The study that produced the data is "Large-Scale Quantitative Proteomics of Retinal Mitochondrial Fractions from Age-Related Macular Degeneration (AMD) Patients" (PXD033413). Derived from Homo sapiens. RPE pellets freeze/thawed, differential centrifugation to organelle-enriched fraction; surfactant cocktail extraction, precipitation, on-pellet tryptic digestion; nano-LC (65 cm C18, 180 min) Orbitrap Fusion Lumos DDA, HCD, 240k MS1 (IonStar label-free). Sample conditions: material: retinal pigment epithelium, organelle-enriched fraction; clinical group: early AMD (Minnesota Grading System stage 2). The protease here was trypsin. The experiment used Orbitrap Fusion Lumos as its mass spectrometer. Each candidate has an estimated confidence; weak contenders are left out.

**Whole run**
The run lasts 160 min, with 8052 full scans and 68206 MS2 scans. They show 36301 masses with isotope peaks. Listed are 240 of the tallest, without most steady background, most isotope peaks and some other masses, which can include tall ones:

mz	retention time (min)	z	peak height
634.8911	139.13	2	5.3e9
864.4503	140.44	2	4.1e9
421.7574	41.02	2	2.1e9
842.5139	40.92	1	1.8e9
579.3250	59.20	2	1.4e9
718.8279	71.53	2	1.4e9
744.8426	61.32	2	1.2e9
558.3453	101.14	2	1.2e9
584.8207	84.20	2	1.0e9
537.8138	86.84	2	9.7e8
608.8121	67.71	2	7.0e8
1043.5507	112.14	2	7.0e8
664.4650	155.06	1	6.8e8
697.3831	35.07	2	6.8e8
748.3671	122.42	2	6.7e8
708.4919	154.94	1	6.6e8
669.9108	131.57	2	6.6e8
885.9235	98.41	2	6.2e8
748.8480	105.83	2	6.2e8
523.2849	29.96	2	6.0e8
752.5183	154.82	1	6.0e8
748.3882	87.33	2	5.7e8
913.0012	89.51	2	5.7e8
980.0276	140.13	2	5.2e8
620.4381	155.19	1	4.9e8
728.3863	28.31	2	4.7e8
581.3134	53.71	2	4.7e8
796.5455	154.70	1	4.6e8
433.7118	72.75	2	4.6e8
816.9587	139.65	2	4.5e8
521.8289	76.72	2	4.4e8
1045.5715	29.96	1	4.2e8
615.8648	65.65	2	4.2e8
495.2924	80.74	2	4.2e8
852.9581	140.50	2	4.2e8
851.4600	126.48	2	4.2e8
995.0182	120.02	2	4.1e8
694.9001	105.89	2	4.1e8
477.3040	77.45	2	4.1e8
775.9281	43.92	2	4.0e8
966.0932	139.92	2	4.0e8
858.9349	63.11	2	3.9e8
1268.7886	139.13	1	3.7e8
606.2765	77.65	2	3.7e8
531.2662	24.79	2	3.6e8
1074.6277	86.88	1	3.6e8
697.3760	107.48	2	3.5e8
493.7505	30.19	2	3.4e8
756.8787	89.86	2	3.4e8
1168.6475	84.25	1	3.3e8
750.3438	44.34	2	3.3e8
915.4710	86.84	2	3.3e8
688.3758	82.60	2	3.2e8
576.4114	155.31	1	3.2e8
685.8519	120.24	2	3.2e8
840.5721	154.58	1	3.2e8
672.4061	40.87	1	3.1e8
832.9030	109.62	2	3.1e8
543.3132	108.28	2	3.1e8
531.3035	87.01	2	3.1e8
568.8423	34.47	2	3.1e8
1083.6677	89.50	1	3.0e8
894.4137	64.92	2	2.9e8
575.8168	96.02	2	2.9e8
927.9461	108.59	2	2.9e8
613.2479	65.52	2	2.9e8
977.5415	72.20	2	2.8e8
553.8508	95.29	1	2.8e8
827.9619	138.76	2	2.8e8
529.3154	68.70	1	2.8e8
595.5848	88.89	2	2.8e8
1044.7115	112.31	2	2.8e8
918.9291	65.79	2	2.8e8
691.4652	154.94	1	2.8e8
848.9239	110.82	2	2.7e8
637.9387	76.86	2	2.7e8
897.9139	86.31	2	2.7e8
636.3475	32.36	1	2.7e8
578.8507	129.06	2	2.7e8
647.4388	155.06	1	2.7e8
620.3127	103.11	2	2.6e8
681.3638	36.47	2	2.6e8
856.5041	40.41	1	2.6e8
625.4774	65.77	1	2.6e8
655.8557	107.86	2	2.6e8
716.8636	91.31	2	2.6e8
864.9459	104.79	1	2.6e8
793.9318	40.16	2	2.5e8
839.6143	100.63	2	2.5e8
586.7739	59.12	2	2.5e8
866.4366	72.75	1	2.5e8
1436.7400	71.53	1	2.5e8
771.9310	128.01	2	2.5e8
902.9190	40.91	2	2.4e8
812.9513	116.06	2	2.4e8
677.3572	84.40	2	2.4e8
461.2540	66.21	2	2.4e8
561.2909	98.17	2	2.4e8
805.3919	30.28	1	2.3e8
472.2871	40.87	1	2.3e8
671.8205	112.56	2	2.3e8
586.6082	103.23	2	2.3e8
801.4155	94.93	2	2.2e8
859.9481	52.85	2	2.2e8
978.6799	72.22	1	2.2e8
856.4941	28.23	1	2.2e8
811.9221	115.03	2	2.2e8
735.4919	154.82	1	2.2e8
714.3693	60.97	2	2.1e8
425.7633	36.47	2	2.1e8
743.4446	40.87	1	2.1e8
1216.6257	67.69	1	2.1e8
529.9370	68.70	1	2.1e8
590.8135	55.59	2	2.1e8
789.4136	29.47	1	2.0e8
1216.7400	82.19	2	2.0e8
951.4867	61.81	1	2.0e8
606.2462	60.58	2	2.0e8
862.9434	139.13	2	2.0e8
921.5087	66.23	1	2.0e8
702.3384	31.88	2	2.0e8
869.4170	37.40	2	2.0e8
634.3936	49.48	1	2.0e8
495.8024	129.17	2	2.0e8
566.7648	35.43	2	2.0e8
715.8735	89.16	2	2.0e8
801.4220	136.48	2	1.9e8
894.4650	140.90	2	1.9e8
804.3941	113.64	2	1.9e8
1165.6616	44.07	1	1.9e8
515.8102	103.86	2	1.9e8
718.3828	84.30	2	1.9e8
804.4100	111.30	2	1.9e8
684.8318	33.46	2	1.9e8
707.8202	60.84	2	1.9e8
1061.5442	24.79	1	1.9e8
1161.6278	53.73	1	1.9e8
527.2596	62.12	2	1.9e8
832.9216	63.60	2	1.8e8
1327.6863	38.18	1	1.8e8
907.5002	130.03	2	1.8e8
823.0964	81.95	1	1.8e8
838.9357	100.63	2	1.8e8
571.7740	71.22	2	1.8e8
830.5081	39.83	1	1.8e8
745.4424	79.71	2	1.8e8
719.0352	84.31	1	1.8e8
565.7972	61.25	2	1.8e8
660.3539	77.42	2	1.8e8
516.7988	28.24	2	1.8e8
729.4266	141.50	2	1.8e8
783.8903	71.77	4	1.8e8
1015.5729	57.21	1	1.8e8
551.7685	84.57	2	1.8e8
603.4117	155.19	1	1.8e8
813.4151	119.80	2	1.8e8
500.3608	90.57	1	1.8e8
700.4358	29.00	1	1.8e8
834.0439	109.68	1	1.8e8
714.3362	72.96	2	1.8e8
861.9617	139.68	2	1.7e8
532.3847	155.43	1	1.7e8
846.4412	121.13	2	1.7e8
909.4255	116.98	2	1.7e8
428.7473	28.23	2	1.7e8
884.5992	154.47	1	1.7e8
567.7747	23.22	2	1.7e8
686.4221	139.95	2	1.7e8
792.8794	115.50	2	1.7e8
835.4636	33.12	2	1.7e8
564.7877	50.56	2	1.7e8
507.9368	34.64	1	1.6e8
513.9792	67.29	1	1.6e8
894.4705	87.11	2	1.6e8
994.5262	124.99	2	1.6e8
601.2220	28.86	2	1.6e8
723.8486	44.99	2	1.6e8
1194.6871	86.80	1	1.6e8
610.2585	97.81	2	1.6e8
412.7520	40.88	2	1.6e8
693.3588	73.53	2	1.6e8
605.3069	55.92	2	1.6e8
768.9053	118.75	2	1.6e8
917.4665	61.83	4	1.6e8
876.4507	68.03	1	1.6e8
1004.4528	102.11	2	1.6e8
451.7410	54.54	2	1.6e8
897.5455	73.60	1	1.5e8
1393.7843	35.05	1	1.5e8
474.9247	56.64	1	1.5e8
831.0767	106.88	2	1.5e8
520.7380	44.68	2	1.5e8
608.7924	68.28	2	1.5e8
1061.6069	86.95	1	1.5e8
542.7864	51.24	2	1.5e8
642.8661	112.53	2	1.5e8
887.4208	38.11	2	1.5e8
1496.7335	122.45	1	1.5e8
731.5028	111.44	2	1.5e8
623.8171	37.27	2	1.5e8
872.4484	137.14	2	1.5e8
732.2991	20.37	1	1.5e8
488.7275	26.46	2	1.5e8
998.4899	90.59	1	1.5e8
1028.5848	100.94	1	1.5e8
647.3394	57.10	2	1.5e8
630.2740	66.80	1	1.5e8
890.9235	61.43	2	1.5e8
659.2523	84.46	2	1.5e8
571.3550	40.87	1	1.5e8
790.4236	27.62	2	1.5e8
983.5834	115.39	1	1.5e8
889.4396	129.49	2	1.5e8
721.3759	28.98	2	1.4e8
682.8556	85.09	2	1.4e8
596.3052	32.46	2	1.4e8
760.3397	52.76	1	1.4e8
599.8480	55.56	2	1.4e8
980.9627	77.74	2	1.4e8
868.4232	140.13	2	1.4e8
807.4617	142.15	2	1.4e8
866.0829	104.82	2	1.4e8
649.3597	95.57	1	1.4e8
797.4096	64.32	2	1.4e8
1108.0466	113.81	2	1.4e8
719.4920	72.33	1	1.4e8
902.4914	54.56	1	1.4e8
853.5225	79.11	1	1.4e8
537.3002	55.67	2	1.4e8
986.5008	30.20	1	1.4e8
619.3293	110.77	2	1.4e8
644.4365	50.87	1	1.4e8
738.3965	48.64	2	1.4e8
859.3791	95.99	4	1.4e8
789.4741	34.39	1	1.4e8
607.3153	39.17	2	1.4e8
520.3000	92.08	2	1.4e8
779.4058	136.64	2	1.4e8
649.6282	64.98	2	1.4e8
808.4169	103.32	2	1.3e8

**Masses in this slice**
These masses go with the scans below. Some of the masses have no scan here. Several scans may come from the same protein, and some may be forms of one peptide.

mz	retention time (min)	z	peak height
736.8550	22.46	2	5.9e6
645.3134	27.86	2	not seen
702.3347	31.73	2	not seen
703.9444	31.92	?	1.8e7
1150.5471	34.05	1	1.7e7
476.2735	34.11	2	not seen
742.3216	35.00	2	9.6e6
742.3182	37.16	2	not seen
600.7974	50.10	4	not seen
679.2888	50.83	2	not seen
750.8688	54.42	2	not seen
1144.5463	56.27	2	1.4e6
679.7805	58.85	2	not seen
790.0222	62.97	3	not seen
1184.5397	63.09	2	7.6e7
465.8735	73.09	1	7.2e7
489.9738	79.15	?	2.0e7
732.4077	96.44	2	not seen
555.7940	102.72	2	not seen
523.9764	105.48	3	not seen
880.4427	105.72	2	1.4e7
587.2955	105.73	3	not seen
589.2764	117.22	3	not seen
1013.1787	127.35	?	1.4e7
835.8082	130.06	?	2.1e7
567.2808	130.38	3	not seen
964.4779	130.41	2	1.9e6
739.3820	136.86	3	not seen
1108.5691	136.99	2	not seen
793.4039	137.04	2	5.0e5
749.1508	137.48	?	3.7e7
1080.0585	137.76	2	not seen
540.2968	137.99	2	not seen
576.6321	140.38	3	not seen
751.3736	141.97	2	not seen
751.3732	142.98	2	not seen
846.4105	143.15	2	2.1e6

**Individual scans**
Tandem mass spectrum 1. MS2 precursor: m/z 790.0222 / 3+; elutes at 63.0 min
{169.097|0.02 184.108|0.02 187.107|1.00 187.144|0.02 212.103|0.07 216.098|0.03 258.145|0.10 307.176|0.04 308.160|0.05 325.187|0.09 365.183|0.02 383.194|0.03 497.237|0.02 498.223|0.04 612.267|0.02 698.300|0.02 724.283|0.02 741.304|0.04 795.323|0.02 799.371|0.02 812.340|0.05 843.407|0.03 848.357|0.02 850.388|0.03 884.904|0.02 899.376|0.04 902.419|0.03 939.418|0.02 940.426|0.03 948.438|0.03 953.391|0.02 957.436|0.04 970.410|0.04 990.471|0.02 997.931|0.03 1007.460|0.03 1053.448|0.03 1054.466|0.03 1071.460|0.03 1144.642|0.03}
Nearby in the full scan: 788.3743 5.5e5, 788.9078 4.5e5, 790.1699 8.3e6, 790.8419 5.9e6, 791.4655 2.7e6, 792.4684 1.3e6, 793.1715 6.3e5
Peptide candidates:
- NPLGDDEASATVS[Phospho]KTETSQVAPA (80%)
- NPLGDDEASATVSKTETS[Phospho]QVAPA (5%)
- NPLGDDEASATVSKT[Phospho]ETSQVAPA (5%)
Peak annotations, taking the likeliest candidate: y2 +PA 187.107; y3 +A 258.145; b2 +NP 212.103; b3 +L 325.187; b5 +GD 497.237; b6 +D 612.267; b7 +E 741.304; b8 +A 812.340; b9 +S 899.376; b10 +A 970.410; b11 +T 1071.460; b16^2 848.357; y2-18 169.097; b3-18 307.176; b3-17 308.160; b4-17 365.183; b7-17 724.283; b8-17 795.323; b10-17 953.391; b11-18 1053.448; b16-98^2 799.371; b19-98^2 957.436; a2 184.108; internal SQ 216.098; internal PLGD 383.194

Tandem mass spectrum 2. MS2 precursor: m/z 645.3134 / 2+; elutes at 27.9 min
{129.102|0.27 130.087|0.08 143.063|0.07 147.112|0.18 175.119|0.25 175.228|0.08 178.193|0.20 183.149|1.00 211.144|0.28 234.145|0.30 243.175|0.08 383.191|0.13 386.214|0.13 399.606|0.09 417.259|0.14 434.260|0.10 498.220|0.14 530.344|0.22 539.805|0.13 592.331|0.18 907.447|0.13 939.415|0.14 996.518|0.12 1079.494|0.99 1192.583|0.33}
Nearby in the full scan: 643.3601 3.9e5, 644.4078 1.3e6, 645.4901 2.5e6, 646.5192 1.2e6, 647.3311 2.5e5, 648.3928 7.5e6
Peptide candidates:
- PLGDDEASATVSK (99%)
Peak annotations: y1 +K 147.112; y2 +S 234.145; y4 +TV 434.260; y6 +SA 592.331; y9 +DEA 907.447; y11 +GD 1079.494; y12 +L 1192.583; b2 +PL 211.144; b4 +GD 383.191; b5 +D 498.220; y1-18 129.102; y1-17 130.087; b10-18 939.415; a2 183.149

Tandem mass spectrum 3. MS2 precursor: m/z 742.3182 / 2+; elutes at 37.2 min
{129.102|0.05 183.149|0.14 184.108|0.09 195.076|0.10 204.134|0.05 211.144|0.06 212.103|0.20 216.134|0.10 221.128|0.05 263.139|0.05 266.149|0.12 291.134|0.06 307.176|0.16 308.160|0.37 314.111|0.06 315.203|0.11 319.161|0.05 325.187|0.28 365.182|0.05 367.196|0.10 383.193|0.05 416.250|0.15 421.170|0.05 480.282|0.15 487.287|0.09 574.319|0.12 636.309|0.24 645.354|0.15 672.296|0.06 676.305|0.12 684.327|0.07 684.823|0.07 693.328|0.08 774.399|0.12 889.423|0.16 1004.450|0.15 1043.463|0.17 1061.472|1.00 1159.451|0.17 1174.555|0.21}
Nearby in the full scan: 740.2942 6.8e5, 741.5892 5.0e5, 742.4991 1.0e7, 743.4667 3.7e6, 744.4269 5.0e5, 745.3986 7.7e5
Peptide candidates:
- NPLGDDEASATVS[Phospho]K (99%)
Peak annotations: y2 +S[Phospho]K 314.111; y6 672.296; y11 1159.451; b2 +NP 212.103; b3 +L 325.187; y1-18 129.102; y2-98 216.134; y3-98 315.203; y4-98 416.250; y5-98 487.287; y6-98 574.319; y7-98 645.354; y8-98 774.399; y9-98 889.423; y10-98 1004.450; y11-98 1061.472; y12-98 1174.555; y13-98^2 636.309; b2-17 195.076; b3-18 307.176; b3-17 308.160; b4-17 365.182; a2 184.108; precursor-98^2 693.328; internal PL-28 183.149; internal PL 211.144; internal PLGD 383.193

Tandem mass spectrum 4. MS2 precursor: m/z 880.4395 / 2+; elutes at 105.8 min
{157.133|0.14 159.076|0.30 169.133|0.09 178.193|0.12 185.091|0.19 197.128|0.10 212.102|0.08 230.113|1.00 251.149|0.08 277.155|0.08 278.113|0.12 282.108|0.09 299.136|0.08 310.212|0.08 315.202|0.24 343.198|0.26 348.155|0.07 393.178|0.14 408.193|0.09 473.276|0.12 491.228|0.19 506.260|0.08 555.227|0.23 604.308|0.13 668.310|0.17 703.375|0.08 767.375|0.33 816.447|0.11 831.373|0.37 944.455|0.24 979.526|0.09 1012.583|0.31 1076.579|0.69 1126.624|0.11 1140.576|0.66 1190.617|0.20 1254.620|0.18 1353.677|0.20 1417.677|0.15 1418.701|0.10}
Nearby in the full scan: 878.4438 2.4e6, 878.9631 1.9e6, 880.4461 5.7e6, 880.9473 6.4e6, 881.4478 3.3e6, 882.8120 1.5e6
Peptide candidates:
- SAAIYNPVIYIM[Oxidation]M[Oxidation]NK (99%)
Peak annotations: y3 +M[Oxidation]NK 408.193; y4 +M[Oxidation] 555.227; y5 +I 668.310; y6 +Y 831.373; y7 +I 944.455; y9 +PV 1140.576; y10 +N 1254.620; y11 +Y 1417.677; b2 +SA 159.076; b3 +A 230.113; b4 +I 343.198; b5 +Y 506.260; y4-64 491.228; y5-64 604.308; y6-64 767.375; y8-64 979.526; y9-64 1076.579; y10-64 1190.617; y11-64 1353.677; b3-18 212.102; a4 315.202; internal PV-28 169.133; internal PV 197.128; internal IY 277.155; internal YN 278.113; internal PVI 310.212; internal PVIY 473.276

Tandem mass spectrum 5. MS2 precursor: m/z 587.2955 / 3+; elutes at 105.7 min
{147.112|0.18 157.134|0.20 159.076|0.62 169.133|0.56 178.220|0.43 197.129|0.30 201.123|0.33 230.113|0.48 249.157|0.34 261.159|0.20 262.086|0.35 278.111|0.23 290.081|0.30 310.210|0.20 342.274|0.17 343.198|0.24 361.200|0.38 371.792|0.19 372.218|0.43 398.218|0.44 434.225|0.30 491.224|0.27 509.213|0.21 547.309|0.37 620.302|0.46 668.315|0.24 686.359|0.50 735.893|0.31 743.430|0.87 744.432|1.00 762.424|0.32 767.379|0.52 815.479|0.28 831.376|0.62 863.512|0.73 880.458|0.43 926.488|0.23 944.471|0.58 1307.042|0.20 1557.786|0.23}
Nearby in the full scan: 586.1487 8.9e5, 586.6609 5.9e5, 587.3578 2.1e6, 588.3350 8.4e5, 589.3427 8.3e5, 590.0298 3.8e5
Same neutral mass as scan 4, in a different charge state and at about the same time. Shared peaks include scan 4's b2, b3, b4, y5, y6 and y7.
Peptide candidates:
- SAAIYNPVIYIM[Oxidation]M[Oxidation]NK (99%)
Peak annotations: y1 +K 147.112; y2 +N 261.159; y5 +IM[Oxidation]M[Oxidation] 668.315; y6 +Y 831.376; y7 +I 944.471; b2 +SA 159.076; b3 +A 230.113; b4 +I 343.198; b6 +YN 620.302; y6-64 767.379; y7-64 880.458
Looks chimeric with: IHFPLATYAPVISAEK (3+, m/z 586.33): b3 398.218; y4 434.225; y5 547.309; y7 743.430

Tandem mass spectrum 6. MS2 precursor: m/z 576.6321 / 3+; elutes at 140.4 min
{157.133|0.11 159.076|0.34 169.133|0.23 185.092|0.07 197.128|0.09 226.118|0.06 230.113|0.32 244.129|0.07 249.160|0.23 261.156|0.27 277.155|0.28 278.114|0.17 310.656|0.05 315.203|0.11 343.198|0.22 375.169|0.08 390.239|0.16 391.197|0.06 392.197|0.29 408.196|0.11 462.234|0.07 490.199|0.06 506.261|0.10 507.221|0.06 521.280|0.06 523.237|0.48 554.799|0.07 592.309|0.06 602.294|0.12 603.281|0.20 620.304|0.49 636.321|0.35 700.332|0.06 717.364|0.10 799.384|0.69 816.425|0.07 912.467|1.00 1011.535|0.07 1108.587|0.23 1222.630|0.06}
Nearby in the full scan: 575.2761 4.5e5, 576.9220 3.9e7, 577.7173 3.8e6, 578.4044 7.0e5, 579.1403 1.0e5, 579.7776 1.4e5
Compared with scan 4, this peptide measures about 31.99 Da lighter. The peaks in common include that scan's b2, b3, b4 and b5. Shifted by that mass: that scan's y4 to 523.237, y5 to 636.321, y6 to 799.384, y7 to 912.467, y9 to 1108.587.
Peptide candidates:
- SAAIYNPVIYIMMNK (99%)
Peak annotations: y2 +NK 261.156; y3 +M 392.197; y4 +M 523.237; y5 +I 636.321; y6 +Y 799.384; y7 +I 912.467; y8 +V 1011.535; y9 +P 1108.587; y9^2 554.799; y10 +N 1222.630; b2 +SA 159.076; b3 +A 230.113; b4 +I 343.198; b5 +Y 506.261; b6 +N 620.304; b8 +PV 816.425; y2-17 244.129; y3-17 375.169; b6-18 602.294; b6-17 603.281; b7-17 700.332; a4 315.203; a6 592.309; internal PV-28 169.133; internal PV 197.128; internal IY-28 249.160; internal IY 277.155; internal YN 278.114; internal IYI 390.239; internal IYN 391.197; internal YIM 408.196; internal AIYN 462.234; internal IYIM 521.280

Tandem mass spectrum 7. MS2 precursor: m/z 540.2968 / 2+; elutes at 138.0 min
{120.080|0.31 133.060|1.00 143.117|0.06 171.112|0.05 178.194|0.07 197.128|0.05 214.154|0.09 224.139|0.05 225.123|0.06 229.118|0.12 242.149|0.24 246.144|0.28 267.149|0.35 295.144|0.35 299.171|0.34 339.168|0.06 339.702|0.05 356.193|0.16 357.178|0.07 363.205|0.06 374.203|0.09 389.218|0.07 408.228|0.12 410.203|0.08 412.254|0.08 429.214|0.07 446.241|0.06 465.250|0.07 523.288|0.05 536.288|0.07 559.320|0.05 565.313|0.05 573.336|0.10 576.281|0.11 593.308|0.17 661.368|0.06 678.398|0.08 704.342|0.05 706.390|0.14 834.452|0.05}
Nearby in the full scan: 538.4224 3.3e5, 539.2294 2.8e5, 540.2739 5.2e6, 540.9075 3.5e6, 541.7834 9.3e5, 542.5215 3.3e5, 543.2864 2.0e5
Peptide candidates:
- FFLQGIQLN (99%)
Peak annotations: y1 +N 133.060; y2 +L 246.144; y3 +Q 374.203; b2 +FF 295.144; b3 +L 408.228; b4 +Q 536.288; b5 +G 593.308; b6 +I 706.390; b7 +Q 834.452; y2-17 229.118; y3-18 356.193; y3-17 357.178; b5-17 576.281; a2 267.149; a5 565.313; a6 678.398; internal GI-28 143.117; internal GI 171.112; internal LQ-28 214.154; internal LQ 242.149; internal LQG 299.171; internal FLQ 389.218; internal LQGI 412.254; internal FLQG 446.241; imm(F) 120.080

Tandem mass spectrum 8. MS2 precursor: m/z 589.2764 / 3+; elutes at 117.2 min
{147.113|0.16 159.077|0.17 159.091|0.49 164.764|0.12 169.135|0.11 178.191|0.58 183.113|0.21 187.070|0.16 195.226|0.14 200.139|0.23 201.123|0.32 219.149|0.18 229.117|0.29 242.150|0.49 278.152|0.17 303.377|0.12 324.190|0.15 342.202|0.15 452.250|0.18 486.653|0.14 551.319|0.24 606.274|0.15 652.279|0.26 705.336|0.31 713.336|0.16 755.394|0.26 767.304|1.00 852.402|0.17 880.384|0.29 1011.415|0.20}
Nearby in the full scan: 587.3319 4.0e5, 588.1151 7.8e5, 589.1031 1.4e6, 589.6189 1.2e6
Peptide candidates:
- EVLQVGEMIDNMEMK (99%)
Peak annotations: y1 +K 147.113; y2 +M 278.152; y5 +NME 652.279; y6 +D 767.304; y7 +I 880.384; y8 +M 1011.415; b2 +EV 229.117; b3 +L 342.202; b7 755.394; b3-18 324.190; b4-18 452.250; b5-18 551.319; a2 201.123; internal GE-28 159.077; internal GE 187.070; internal LQ 242.150

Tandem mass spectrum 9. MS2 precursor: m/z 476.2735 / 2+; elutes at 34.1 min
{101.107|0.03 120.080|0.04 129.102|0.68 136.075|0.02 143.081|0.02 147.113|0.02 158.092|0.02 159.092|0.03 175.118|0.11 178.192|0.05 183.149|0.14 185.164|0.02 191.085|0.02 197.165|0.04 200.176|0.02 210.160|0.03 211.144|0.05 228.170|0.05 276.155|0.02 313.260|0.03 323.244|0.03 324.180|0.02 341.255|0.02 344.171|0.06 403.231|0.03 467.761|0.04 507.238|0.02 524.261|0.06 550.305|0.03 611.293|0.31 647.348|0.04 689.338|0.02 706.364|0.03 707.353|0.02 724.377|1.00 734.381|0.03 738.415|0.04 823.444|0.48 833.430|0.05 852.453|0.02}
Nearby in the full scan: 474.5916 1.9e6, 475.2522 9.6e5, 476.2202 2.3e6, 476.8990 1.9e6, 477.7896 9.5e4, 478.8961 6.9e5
Peptide candidates:
- KVISYWR (99%)
Peak annotations: y1 +R 175.118; y3 +YW 524.261; y4 +S 611.293; y5 +I 724.377; y6 +V 823.444; b2 +KV 228.170; b3 +I 341.255; y1-17 158.092; y2-17 344.171; y3-17 507.238; y5-18 706.364; y5-17 707.353; b2-18 210.160; b2-17 211.144; b3-18 323.244; a1 101.107; a2 200.176; a3 313.260; precursor-17^2 467.761; imm(Y) 136.075; imm(W) 159.092

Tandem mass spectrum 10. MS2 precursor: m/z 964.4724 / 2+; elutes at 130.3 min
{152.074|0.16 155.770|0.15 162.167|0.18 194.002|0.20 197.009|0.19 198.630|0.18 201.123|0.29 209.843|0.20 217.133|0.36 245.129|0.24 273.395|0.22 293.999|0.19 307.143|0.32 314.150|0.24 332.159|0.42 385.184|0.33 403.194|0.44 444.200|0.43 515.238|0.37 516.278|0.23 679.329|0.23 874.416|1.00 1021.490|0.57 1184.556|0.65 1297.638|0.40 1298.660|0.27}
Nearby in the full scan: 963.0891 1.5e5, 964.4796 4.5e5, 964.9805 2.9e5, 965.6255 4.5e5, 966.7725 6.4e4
Peptide candidates:
- DIPFSAIYFPVYAHC[Carbamidomethyl]K (90%)
Peak annotations: y2 +C[Carbamidomethyl]K 307.143; y3 +H 444.200; y4 +A 515.238; y7 +PVY 874.416; y8 +F 1021.490; y9 +Y 1184.556; y10 +I 1297.638; a2 201.123; internal PF-28 217.133; internal PF 245.129; internal PFS-18 314.150; internal PFS 332.159; internal PFSA 403.194; internal PFSAI 516.278

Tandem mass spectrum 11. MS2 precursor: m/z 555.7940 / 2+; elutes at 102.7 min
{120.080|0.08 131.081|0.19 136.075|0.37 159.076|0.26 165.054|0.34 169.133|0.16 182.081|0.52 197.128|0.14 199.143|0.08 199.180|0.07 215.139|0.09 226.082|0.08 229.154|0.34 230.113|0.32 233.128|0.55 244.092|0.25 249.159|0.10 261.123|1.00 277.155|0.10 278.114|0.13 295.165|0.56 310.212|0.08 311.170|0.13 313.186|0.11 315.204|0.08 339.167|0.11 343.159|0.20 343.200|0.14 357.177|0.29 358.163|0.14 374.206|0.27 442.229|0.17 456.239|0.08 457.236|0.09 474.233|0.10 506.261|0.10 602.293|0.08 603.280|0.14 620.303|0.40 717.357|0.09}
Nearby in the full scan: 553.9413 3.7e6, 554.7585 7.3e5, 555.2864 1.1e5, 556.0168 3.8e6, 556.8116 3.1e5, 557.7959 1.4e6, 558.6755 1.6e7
Against scan 6, this peptide measures about 617.30 Da lighter. Recurring here: that scan's b2, b3, b4, b5 and b6. Moved by the same mass: that scan's y6 to 182.081 (y1 here), y7 to 295.165 (y2 here).
Peptide candidates:
- SAAIYNPVIY (99%)
Peak annotations: y1 +Y 182.081; y2 +I 295.165; b2 +SA 159.076; b3 +A 230.113; b4 +I 343.200; b5 +Y 506.261; b6 +N 620.303; b7 +P 717.357; y2-18 277.155; b6-18 602.293; b6-17 603.280; a2 131.081; a4 315.204; internal PVI 310.212; internal NPV 311.170; internal YNPV 474.233; imm(Y) 136.075

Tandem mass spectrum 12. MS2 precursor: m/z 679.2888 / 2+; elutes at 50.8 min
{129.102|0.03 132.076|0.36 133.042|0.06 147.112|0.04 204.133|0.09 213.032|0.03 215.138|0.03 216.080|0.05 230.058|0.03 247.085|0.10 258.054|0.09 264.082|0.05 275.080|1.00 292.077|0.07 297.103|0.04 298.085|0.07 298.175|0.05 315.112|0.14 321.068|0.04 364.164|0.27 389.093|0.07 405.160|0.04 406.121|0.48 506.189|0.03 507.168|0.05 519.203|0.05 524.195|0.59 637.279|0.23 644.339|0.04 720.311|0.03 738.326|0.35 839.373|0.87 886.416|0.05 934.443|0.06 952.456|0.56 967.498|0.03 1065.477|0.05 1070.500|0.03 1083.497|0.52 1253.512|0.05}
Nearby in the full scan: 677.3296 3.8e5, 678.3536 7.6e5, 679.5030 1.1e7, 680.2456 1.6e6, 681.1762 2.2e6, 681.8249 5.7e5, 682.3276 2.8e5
Peptide candidates:
- NC[Carbamidomethyl]MLTTIC[Carbamidomethyl]C[Carbamidomethyl]GK (99%)
Peak annotations: y1 +K 147.112; y2 +G 204.133; y3 +C[Carbamidomethyl] 364.164; y4 +C[Carbamidomethyl] 524.195; y5 +I 637.279; y6 +T 738.326; y7 +T 839.373; y8 +L 952.456; y9 +M 1083.497; b2 +NC[Carbamidomethyl] 275.080; b3 +M 406.121; b4 +L 519.203; y1-18 129.102; y4-17 507.168; y6-18 720.311; y8-18 934.443; y9-18 1065.477; b2-17 258.054; b3-17 389.093; a2 247.085; internal LT 215.138; internal C[Carbamidomethyl]M-28 264.082; internal C[Carbamidomethyl]M 292.077; internal C[Carbamidomethyl]C[Carbamidomethyl] 321.068; internal C[Carbamidomethyl]ML 405.160; imm(C(cam)) 133.042

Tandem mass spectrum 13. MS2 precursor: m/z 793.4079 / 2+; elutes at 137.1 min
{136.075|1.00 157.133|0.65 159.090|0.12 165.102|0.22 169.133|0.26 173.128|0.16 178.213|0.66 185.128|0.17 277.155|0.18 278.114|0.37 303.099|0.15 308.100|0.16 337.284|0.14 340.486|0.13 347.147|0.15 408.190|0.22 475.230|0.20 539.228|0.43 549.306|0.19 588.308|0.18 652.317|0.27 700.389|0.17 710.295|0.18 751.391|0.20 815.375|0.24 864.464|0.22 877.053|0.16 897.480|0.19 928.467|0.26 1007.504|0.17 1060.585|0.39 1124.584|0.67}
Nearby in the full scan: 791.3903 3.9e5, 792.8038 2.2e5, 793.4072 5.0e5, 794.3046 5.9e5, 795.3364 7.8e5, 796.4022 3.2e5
Peptide candidates:
- AIYNPVIYIMM[Oxidation]NK (95%)
Peak annotations: y3 +M[Oxidation]NK 408.190; y4 +M 539.228; y5 +I 652.317; y6 +Y 815.375; y7 +I 928.467; y9 +PV 1124.584; b2 +AI 185.128; y4-64 475.230; y7-64 864.464; y9-64 1060.585; a2 157.133; internal IY 277.155; internal YN 278.114; imm(Y) 136.075

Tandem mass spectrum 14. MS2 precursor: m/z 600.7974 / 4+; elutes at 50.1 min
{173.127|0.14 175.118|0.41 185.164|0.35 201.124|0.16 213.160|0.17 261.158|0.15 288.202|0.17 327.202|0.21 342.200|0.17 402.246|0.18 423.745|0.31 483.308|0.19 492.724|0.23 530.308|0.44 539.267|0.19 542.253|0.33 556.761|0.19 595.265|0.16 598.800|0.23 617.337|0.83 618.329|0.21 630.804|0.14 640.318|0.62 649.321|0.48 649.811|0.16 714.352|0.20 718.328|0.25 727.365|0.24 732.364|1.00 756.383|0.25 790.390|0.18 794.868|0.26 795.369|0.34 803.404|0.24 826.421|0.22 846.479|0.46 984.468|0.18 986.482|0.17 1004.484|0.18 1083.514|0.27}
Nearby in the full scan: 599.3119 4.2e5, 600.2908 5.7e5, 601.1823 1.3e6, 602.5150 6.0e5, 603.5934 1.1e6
Peptide candidates:
- TTAC[Carbamidomethyl]YHHLVLTVGGSADSQNLR (99%)
Peak annotations: y1 +R 175.118; y2 +L 288.202; y3 +N 402.246; y4 +Q 530.308; y5 +S 617.337; y6 +D 732.364; y7 +A 803.404; y10 +GGS 1004.484; b8^2 492.724; b9 +V 1083.514; b9^2 542.253; b10^2 +L 598.800; b11^2 +T 649.321; b13^2 +VG 727.365; y6-18 714.352; y10-18 986.482; b11-18^2 640.318; b15-18^2 790.390; internal TV-28 173.127; internal LV-28 185.164; internal TV 201.124; internal LV 213.160

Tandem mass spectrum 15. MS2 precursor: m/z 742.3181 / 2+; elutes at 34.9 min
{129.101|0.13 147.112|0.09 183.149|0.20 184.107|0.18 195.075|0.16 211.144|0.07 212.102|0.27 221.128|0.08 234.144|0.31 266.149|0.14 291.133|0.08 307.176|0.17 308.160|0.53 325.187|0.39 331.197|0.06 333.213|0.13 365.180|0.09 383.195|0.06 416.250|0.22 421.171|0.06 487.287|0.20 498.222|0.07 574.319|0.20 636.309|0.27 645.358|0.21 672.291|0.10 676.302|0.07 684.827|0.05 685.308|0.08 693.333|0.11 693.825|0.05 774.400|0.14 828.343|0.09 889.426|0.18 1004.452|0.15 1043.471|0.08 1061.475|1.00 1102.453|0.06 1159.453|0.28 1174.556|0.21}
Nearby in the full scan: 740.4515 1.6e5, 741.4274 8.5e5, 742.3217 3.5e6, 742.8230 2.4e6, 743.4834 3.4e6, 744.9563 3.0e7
Same precursor as scan 3, but 2 min earlier. A modification may sit on another residue here, which would move the fragments between the two sites. The peaks in common include scan 3's b2, b3, y6 and y11.
Peptide candidates:
- NPLGDDEASAT[Phospho]VSK (60%)
- NPLGDDEAS[Phospho]ATVSK (30%)
Peak annotations, taking the likeliest candidate: y1 +K 147.112; y2 +S 234.144; y3 +V 333.213; y6 +SAT[Phospho] 672.291; y11 1159.453; b2 +NP 212.102; b3 +L 325.187; y1-18 129.101; y4-98 416.250; y5-98 487.287; y6-98 574.319; y7-98 645.358; y8-98 774.400; y9-98 889.426; y10-98 1004.452; y11-98 1061.475; y12-98 1174.556; y13-98^2 636.309; b2-17 195.075; b3-18 307.176; b3-17 308.160; b4-17 365.180; a2 184.107; precursor-98^2 693.333; internal PL-28 183.149; internal PL 211.144; internal PLGD 383.195; internal PLGDD 498.222

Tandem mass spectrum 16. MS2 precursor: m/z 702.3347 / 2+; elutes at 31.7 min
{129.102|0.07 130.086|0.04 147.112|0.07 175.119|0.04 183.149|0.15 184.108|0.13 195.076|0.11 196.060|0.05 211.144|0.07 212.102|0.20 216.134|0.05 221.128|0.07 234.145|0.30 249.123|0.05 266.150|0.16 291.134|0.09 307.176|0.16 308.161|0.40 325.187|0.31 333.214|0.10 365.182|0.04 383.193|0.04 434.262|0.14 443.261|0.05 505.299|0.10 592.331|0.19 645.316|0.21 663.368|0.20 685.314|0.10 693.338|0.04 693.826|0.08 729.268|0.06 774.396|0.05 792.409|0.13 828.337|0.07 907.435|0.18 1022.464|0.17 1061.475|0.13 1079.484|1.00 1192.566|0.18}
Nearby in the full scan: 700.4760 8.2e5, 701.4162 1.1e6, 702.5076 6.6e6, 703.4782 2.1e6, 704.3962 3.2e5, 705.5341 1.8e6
Compared with scan 3, this peptide measures about 79.97 Da lighter. Shared peaks include scan 3's b2 and b3. Shifted by that mass: scan 3's y2 to 234.145, y6 to 592.331, y11 to 1079.484.
Peptide candidates:
- NPLGDDEASATVSK (99%)
Peak annotations: y1 +K 147.112; y2 +S 234.145; y3 +V 333.214; y4 +T 434.262; y5 +A 505.299; y6 +S 592.331; y7 +A 663.368; y8 +E 792.409; y9 +D 907.435; y10 +D 1022.464; y11 +G 1079.484; y12 +L 1192.566; y13^2 +P 645.316; b2 +NP 212.102; b3 +L 325.187; y1-18 129.102; y1-17 130.086; y2-18 216.134; y8-18 774.396; y11-18 1061.475; b2-17 195.076; b3-18 307.176; b3-17 308.161; b4-17 365.182; a2 184.108; precursor-18^2 693.338; precursor-17^2 693.826; internal PL-28 183.149; internal PL 211.144; internal PLGD 383.193

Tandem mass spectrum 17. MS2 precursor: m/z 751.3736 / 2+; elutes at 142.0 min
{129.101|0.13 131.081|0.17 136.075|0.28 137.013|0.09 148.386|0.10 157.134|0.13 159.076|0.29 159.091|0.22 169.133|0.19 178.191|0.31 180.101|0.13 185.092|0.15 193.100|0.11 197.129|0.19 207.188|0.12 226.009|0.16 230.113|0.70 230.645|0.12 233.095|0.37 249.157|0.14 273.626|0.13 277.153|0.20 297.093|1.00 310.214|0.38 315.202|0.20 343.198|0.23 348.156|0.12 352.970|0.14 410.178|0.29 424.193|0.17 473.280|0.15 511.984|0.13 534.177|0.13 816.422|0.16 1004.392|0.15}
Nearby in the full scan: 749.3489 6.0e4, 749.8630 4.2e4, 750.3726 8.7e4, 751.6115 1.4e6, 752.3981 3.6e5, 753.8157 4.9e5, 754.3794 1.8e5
Against scan 4, this peptide measures about 258.13 Da lighter. Recurring here: that scan's b2, b3 and b4. Moved by the same mass: scan 4's y4 to 297.093 (y2 here), y5 to 410.178 (y3 here).
Peptide candidates:
- SAAIYNPVIYIM[Oxidation]M (80%)
- SAAIYNPVIYIMM[Oxidation] (20%)
Peak annotations, taking the likeliest candidate: y2 +M[Oxidation]M 297.093; y3 +I 410.178; b2 +SA 159.076; b3 +A 230.113; b4 +I 343.198; b8 816.422; y2-64 233.095; a2 131.081; a4 315.202; internal PV-28 169.133; internal PV 197.129; internal IY 277.153; internal PVI 310.214; imm(Y) 136.075

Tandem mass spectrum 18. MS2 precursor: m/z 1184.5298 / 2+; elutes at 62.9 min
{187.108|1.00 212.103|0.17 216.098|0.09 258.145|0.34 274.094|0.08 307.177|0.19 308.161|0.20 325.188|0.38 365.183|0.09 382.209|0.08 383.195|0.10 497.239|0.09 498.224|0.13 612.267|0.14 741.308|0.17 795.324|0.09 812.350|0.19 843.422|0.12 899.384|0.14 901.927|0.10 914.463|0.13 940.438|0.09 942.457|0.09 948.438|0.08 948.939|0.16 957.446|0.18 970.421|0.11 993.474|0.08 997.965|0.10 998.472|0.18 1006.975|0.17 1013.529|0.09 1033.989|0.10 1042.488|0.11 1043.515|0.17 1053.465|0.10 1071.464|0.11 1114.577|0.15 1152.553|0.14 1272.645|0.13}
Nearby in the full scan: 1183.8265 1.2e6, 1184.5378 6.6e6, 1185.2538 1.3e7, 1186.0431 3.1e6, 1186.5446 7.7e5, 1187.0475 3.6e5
Peptide candidates:
- NPLGDDEASATVSKTETS[Phospho]QVAPA (60%)
- NPLGDDEASATVS[Phospho]KTETSQVAPA (20%)
- NPLGDDEASATVSKTET[Phospho]SQVAPA (5%)
- NPLGDDEASATVSKT[Phospho]ETSQVAPA (5%)
Peak annotations, taking the likeliest candidate: y2 +PA 187.108; y3 +A 258.145; b2 +NP 212.103; b3 +L 325.188; b4 +G 382.209; b5 +D 497.239; b6 +D 612.267; b7 +E 741.308; b8 +A 812.350; b9 +S 899.384; b10 +A 970.421; b11 +T 1071.464; y10-98 1013.529; b3-18 307.177; b3-17 308.161; b4-17 365.183; b8-17 795.324; b11-18 1053.465; b19-98^2 957.446; b20-98^2 1006.975; b21-98^2 1042.488; internal PLGD 383.195; internal PLGDD 498.224

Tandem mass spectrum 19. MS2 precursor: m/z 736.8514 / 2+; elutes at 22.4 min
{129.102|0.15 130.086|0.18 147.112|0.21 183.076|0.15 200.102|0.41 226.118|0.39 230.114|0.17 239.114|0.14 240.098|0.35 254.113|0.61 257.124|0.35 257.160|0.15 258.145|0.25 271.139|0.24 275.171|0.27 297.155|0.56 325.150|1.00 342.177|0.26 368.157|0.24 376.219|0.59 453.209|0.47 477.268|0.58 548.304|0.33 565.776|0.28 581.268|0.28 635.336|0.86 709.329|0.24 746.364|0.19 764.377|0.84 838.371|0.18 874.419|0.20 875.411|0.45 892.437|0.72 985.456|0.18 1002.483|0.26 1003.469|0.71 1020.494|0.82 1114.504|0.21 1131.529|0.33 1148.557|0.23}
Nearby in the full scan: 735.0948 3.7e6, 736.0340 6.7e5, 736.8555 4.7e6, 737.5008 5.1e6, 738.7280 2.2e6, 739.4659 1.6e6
Peptide candidates:
- [Glu->pyro-Glu]-EAAAQQQESATTQK (75%)
Peak annotations: y1 +K 147.112; y2 +Q 275.171; y3 +T 376.219; y4 +T 477.268; y5 +A 548.304; y6 +S 635.336; y7 +E 764.377; y8 +Q 892.437; y9 +Q 1020.494; y10 +Q 1148.557; b2 +[Glu->pyro-Glu]-EA 183.076; b3 +A 254.113; b4 +A 325.150; b5 +Q 453.209; b6 +Q 581.268; b7 +Q 709.329; b8 +E 838.371; y1-18 129.102; y1-17 130.086; y2-18 257.160; y2-17 258.145; y7-18 746.364; y8-18 874.419; y8-17 875.411; y9-18 1002.483; y9-17 1003.469; y10-17 1131.529; y10-18^2 565.776; a3 226.118; a4 297.155; internal AQ 200.102; internal TQ 230.114; internal QQ 257.124; internal AAQ 271.139; internal AAAQ 342.177

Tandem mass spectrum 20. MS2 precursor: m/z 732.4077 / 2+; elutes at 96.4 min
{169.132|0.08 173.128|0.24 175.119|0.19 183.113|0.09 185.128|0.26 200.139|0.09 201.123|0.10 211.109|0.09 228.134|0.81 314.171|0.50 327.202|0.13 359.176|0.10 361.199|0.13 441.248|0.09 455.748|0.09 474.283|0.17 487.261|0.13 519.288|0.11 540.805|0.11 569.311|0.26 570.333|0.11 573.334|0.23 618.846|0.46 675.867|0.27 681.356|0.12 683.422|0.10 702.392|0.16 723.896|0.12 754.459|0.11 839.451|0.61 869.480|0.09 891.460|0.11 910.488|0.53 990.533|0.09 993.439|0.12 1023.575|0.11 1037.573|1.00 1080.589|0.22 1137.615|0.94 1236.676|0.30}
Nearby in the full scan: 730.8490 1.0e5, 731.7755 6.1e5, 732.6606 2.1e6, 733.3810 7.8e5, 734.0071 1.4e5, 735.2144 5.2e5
Peptide candidates:
- LNVGGLAHEVLWR (99%)
Peak annotations: y1 +R 175.119; y2 +W 361.199; y3 +L 474.283; y5 +EV 702.392; y6 +H 839.451; y7 +A 910.488; y7^2 455.748; y8 +L 1023.575; y9 +G 1080.589; y9^2 540.805; y10 +G 1137.615; y10^2 569.311; y11 +V 1236.676; y11^2 618.846; y12^2 +N 675.867; b2 +LN 228.134; b3 +V 327.202; b5 +GG 441.248; b9 891.460; b10 +V 990.533; b2-17 211.109; b10-17^2 487.261; a2 200.139; precursor-17^2 723.896; internal LA 185.128

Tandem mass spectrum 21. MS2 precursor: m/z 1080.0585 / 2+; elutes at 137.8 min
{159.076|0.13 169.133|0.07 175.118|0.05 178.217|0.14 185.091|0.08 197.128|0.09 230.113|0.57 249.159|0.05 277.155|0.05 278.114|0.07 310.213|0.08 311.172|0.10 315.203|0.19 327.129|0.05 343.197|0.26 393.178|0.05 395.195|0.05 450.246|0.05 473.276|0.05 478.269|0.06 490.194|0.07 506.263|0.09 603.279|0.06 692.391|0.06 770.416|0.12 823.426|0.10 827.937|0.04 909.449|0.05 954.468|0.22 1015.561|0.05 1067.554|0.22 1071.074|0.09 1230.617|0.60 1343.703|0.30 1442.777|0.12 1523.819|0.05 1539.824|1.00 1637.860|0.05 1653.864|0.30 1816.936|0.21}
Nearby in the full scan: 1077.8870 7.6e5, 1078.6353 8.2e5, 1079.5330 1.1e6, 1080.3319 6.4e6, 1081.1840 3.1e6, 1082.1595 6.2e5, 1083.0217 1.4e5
Relative to scan 6, this peptide measures about 431.23 Da heavier. The peaks in common include scan 6's b2, b3, b4 and b5. Shifted by that mass: that scan's y2 to 692.391 (y5 here), y3 to 823.426 (y6 here), y4 to 954.468 (y7 here), y5 to 1067.554 (y8 here), y6 to 1230.617 (y9 here).
Peptide candidates:
- SAAIYNPVIYIMMNKQFR (99%)
Peak annotations: y1 +R 175.118; y3 +QF 450.246; y5 +NK 692.391; y6 +M 823.426; y7 +M 954.468; y8 +I 1067.554; y9 +Y 1230.617; y10 +I 1343.703; y11 +V 1442.777; y12 +P 1539.824; y12^2 770.416; y13 +N 1653.864; y14 +Y 1816.936; b2 +SA 159.076; b3 +A 230.113; b4 +I 343.197; b5 +Y 506.263; b6-17 603.279; a4 315.203; a5 478.269; internal PV-28 169.133; internal PV 197.128; internal IY-28 249.159; internal IY 277.155; internal YN 278.114; internal PVI 310.213; internal NPV 311.172; internal PVIY 473.276

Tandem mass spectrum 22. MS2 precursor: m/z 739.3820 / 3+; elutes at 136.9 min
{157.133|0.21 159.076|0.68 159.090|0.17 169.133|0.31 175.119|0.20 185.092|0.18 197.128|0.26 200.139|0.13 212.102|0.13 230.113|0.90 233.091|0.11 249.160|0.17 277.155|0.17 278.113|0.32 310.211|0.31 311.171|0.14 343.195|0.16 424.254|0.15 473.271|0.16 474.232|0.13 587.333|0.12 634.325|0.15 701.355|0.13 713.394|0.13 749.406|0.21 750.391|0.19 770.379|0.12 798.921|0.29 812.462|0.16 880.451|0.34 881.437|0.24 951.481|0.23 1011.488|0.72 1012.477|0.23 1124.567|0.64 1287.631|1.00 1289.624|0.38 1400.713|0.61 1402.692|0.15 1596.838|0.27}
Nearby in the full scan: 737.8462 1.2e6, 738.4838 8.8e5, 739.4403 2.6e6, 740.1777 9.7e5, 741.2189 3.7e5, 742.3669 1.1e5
Against scan 21, the neutral mass is about 57.02 Da heavier. Recurring here: scan 21's b2, b3, b4 and y1. Moved by the same mass: that scan's y5 to 749.406, y6 to 880.451, y7 to 1011.488, y8 to 1124.567, y9 to 1287.631.
Peptide candidates:
- SAAIYNPVIYIMMNK[Carbamidomethyl]QFR (65%)
Peak annotations: y1 +R 175.119; y5 749.406; y6 +M 880.451; y7 +M 1011.488; y8 +I 1124.567; y9 +Y 1287.631; y10 +I 1400.713; y11^2 +V 750.391; y12 +P 1596.838; y12^2 798.921; b2 +SA 159.076; b3 +A 230.113; b4 +I 343.195; b3-18 212.102; internal PV-28 169.133; internal PV 197.128; internal IY-28 249.160; internal IY 277.155; internal YN 278.113; internal PVI 310.211; internal NPV 311.171; internal NPVI 424.254; internal YNPV 474.232

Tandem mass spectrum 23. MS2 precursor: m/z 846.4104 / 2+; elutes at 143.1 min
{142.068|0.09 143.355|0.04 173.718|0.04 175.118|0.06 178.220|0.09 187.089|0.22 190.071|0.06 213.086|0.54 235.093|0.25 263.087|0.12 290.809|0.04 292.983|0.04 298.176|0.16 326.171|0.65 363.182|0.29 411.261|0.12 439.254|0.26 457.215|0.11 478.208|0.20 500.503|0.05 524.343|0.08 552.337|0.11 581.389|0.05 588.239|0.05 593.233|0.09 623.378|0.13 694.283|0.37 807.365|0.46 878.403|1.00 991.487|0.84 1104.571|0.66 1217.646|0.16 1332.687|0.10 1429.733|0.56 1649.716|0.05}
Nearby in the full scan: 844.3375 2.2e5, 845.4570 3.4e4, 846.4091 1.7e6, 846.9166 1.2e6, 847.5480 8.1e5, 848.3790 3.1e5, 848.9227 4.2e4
Peptide candidates:
- MMPDILLALTDDMGR (99%)
Peak annotations: y1 +R 175.118; y3 +MG 363.182; y4 +D 478.208; y5 +D 593.233; y6 +T 694.283; y7 +L 807.365; y8 +A 878.403; y9 +L 991.487; y10 +L 1104.571; y11 +I 1217.646; y12 +D 1332.687; y13 +P 1429.733; b2 +MM 263.087; a2 235.093; internal PD 213.086; internal PDI 326.171; internal PDIL 439.254; internal PDILL 552.337; internal PDILLA 623.378

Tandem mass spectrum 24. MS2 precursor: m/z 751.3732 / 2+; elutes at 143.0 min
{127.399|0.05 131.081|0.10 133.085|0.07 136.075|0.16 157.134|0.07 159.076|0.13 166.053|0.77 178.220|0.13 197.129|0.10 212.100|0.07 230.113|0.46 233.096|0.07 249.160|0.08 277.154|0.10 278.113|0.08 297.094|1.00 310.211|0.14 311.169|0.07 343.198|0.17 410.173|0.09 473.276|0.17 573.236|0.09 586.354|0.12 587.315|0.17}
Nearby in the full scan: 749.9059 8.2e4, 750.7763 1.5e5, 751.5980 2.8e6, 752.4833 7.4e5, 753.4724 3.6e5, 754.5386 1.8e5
Compared with scan 4, this peptide measures about 258.13 Da lighter. The peaks in common include scan 4's b2, b3 and b4. Shifted by that mass: scan 4's y4 to 297.094 (y2 here), y5 to 410.173 (y3 here), y6 to 573.236 (y4 here).
Peptide candidates:
- SAAIYNPVIYIMM[Oxidation] (95%)
Peak annotations: y1 +M[Oxidation] 166.053; y2 +M 297.094; y3 +I 410.173; y4 +Y 573.236; b2 +SA 159.076; b3 +A 230.113; b4 +I 343.198; y2-64 233.096; b3-18 212.100; a2 131.081; internal PV 197.129; internal IY-28 249.160; internal IY 277.154; internal YN 278.113; internal PVI 310.211; internal NPV 311.169; internal PVIY 473.276; internal PVIYI 586.354; imm(Y) 136.075

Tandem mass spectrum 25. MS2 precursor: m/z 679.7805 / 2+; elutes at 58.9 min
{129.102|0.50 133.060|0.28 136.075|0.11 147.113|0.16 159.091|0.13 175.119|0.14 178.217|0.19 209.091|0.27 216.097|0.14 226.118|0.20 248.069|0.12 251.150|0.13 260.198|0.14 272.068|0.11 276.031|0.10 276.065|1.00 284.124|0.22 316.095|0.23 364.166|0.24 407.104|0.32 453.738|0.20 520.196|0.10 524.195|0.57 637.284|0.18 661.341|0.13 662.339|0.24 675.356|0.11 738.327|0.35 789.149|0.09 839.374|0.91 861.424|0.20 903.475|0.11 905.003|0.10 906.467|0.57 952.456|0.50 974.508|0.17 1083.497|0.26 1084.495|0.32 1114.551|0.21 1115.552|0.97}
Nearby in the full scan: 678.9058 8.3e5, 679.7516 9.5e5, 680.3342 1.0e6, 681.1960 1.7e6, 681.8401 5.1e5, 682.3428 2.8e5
Relative to scan 12, the neutral mass is about 0.98 Da heavier. Recurring here: that scan's y1, y3, y4, y5, y6, y7, y8 and y9. Moved by the same mass: that scan's b2 to 276.065, b3 to 407.104.
Peptide candidates:
- N[Deamidated]C[Carbamidomethyl]MLTTIC[Carbamidomethyl]C[Carbamidomethyl]GK (99%)
Peak annotations: y1 +K 147.113; y3 +C[Carbamidomethyl]G 364.166; y4 +C[Carbamidomethyl] 524.195; y5 +I 637.284; y6 +T 738.327; y7 +T 839.374; y8 +L 952.456; y9 +M 1083.497; b2 +N[Deamidated]C[Carbamidomethyl] 276.065; b3 +M 407.104; y1-18 129.102; a2 248.069; y9 iso1 1084.495

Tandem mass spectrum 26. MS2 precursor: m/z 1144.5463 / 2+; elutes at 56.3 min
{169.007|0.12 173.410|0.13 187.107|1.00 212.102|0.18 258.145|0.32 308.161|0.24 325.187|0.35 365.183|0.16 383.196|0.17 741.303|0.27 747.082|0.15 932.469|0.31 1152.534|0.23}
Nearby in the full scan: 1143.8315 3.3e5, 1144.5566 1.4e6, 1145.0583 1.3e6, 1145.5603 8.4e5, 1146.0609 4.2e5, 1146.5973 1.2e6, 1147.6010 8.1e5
Peptide candidates:
- NPLGDDEASATVSKTETSQVAPA (60%)
Peak annotations: y2 +PA 187.107; y3 +A 258.145; b2 +NP 212.102; b3 +L 325.187; b7 741.303; b3-17 308.161; b4-17 365.183

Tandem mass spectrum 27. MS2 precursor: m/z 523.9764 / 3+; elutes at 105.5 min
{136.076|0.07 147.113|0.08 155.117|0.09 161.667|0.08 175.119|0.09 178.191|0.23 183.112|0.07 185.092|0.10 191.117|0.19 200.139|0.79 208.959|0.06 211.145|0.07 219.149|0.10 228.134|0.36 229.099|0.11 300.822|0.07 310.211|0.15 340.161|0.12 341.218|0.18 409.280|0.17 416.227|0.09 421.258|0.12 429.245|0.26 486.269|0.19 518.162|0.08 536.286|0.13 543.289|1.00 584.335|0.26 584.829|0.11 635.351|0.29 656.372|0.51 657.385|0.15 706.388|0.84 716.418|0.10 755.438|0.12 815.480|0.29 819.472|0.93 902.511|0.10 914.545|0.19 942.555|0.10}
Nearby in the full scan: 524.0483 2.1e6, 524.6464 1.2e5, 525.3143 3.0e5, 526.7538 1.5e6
Peptide candidates:
- MKPLVVFVLGGPGAGK (90%)
Peak annotations: y1 +K 147.113; y5 429.245; y6 +G 486.269; y7 +G 543.289; y8 +L 656.372; y9 +V 755.438; y10 +F 902.511; b7 815.480; b8 +V 914.545; internal LGG 228.134; internal PLV 310.211; internal PLVV 409.280

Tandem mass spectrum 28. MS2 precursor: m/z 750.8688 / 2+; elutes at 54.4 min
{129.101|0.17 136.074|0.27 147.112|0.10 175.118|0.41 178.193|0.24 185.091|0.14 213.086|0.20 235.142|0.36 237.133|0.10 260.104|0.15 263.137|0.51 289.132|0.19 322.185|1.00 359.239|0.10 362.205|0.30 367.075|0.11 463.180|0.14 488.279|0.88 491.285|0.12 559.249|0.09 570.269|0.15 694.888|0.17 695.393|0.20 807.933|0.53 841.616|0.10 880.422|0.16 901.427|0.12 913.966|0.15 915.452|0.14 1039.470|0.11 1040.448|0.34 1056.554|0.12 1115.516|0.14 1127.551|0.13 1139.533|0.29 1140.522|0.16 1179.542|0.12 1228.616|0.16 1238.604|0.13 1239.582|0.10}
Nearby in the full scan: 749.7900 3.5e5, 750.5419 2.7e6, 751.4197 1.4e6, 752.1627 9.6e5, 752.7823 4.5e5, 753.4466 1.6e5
Peptide candidates:
- YVVVC[Carbamidomethyl]KPMSN[Deamidated]FR (99%)
Peak annotations: y1 +R 175.118; y2 +F 322.185; y7 880.422; y8 +C[Carbamidomethyl] 1040.448; y9 +V 1139.533; y9^2 570.269; y10 +V 1238.604; b2 +YV 263.137; b3 +V 362.205; b10 1179.542; a2 235.142; internal VC[Carbamidomethyl] 260.104; internal C[Carbamidomethyl]K 289.132; imm(Y) 136.074

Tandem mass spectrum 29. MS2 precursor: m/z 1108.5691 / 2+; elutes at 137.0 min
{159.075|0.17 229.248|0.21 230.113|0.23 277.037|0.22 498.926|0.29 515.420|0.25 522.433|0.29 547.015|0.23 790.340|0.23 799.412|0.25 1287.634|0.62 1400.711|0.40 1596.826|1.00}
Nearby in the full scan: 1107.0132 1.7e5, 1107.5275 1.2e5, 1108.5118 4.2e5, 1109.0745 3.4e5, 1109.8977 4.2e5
Peptide candidates:
- SAAIYNPVIYIM[Carbamidomethyl]MNKQFR (15%)
- SAAIYNPVIYIMM[Carbamidomethyl]NKQFR (10%)
- SAAIYNPVIYIMMNK[Carbamidomethyl]QFR (10%)
Peak annotations, taking the likeliest candidate: y9 1287.634; y10 +I 1400.711; y12 +PV 1596.826; b2 +SA 159.075; b3 +A 230.113

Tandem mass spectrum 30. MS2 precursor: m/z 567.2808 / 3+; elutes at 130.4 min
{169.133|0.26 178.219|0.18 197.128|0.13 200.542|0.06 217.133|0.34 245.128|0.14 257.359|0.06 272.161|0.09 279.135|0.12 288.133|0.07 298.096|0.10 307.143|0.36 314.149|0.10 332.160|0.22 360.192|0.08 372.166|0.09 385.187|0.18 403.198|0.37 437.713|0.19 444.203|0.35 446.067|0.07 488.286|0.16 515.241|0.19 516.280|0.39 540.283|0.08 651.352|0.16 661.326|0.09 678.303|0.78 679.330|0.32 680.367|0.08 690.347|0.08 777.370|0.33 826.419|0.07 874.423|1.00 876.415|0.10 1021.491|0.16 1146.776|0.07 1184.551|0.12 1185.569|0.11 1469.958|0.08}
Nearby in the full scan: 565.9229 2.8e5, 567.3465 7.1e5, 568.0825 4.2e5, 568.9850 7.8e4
Compared with scan 10, this peptide measures about 228.11 Da lighter. Recurring here: scan 10's y2, y3, y4, y7, y8 and y9.
Peptide candidates:
- PFSAIYFPVYAHC[Carbamidomethyl]K (99%)
Peak annotations: y2 +C[Carbamidomethyl]K 307.143; y3 +H 444.203; y4 +A 515.241; y5 +Y 678.303; y6 +V 777.370; y7 +P 874.423; y7^2 437.713; y8 +F 1021.491; y9 +Y 1184.551; b2 +PF 245.128; b3 +S 332.160; b4 +A 403.198; b5 +I 516.280; b7 +YF 826.419; b3-18 314.149; b4-18 385.187; b6-18 661.326; a2 217.133; a5 488.286; internal PV-28 169.133; internal PV 197.128; internal SAI 272.161; internal HC[Carbamidomethyl] 298.096; internal PVY 360.192; internal YAH 372.166

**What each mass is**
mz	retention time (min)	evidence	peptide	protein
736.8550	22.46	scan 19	[Glu->pyro-Glu]-EAAAQQQESATTQK (uncertain)	RHO, if the peptide is right
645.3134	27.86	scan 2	PLGDDEASATVSK	RHO
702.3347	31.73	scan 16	NPLGDDEASATVSK	RHO
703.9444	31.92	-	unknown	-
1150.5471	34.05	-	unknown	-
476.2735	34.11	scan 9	KVISYWR	EPHX1
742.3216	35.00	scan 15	NPLGDDEASAT[Phospho]VSK (site uncertain)	RHO
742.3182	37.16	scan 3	NPLGDDEASATVS[Phospho]K	RHO
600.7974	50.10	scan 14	TTAC[Carbamidomethyl]YHHLVLTVGGSADSQNLR	RGS9BP
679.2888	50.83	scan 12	NC[Carbamidomethyl]MLTTIC[Carbamidomethyl]C[Carbamidomethyl]GK	RHO
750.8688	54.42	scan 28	YVVVC[Carbamidomethyl]KPMSN[Deamidated]FR	RHO
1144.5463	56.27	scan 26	NPLGDDEASATVSKTETSQVAPA (uncertain)	RHO, if the peptide is right
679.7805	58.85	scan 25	N[Deamidated]C[Carbamidomethyl]MLTTIC[Carbamidomethyl]C[Carbamidomethyl]GK	RHO
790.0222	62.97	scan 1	NPLGDDEASATVS[Phospho]KTETSQVAPA (site uncertain)	RHO
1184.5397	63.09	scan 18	NPLGDDEASATVSKTETS[Phospho]QVAPA (site uncertain)	RHO
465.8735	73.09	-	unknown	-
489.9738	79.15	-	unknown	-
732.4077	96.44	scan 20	LNVGGLAHEVLWR	KCNB1
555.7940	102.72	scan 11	SAAIYNPVIY	RHO
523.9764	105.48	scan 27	MKPLVVFVLGGPGAGK	CMPK1
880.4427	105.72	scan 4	SAAIYNPVIYIM[Oxidation]M[Oxidation]NK	RHO
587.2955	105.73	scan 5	SAAIYNPVIYIM[Oxidation]M[Oxidation]NK	RHO
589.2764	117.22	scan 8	EVLQVGEMIDNMEMK	RGS9BP
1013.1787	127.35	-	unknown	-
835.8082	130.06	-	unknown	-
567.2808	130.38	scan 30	PFSAIYFPVYAHC[Carbamidomethyl]K	SLC25A12
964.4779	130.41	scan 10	DIPFSAIYFPVYAHC[Carbamidomethyl]K	SLC25A12
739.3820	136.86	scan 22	SAAIYNPVIYIMMNK[Carbamidomethyl]QFR (uncertain)	RHO, if the peptide is right
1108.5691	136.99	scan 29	SAAIYNPVIYIM[Carbamidomethyl]MNKQFR (only a guess)	RHO, if the peptide is right
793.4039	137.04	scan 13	AIYNPVIYIMM[Oxidation]NK	RHO
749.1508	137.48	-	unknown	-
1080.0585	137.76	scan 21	SAAIYNPVIYIMMNKQFR	RHO
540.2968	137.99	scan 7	FFLQGIQLN	LAMP1
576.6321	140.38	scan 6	SAAIYNPVIYIMMNK	RHO
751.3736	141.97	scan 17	SAAIYNPVIYIM[Oxidation]M (site uncertain)	RHO
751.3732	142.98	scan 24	SAAIYNPVIYIMM[Oxidation]	RHO
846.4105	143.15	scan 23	MMPDILLALTDDMGR	LRAT

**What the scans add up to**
- Scans 1, 2, 3, 4, 5, 6, 11, 12, 13, 15, 16, 17, 18, 21, 24, 25 and 28: 10 peptides of Rhodopsin (RHO, P08100). These scans cover residues 136-147 and 297-348 of its 348 residues. Scans 19, 22, 26 and 29 may belong here too.
- Scans 8 and 14: 2 peptides of Regulator of G-protein signaling 9-binding protein (RGS9BP, Q6ZS82). These scans cover residues 16-37 and 153-167 of its 235 residues.
- Scans 10 and 30: 2 peptides of Electrogenic aspartate/glutamate antiporter SLC25A12, mitochondrial (SLC25A12, O75746). These scans cover residues 491-506 of its 678 residues.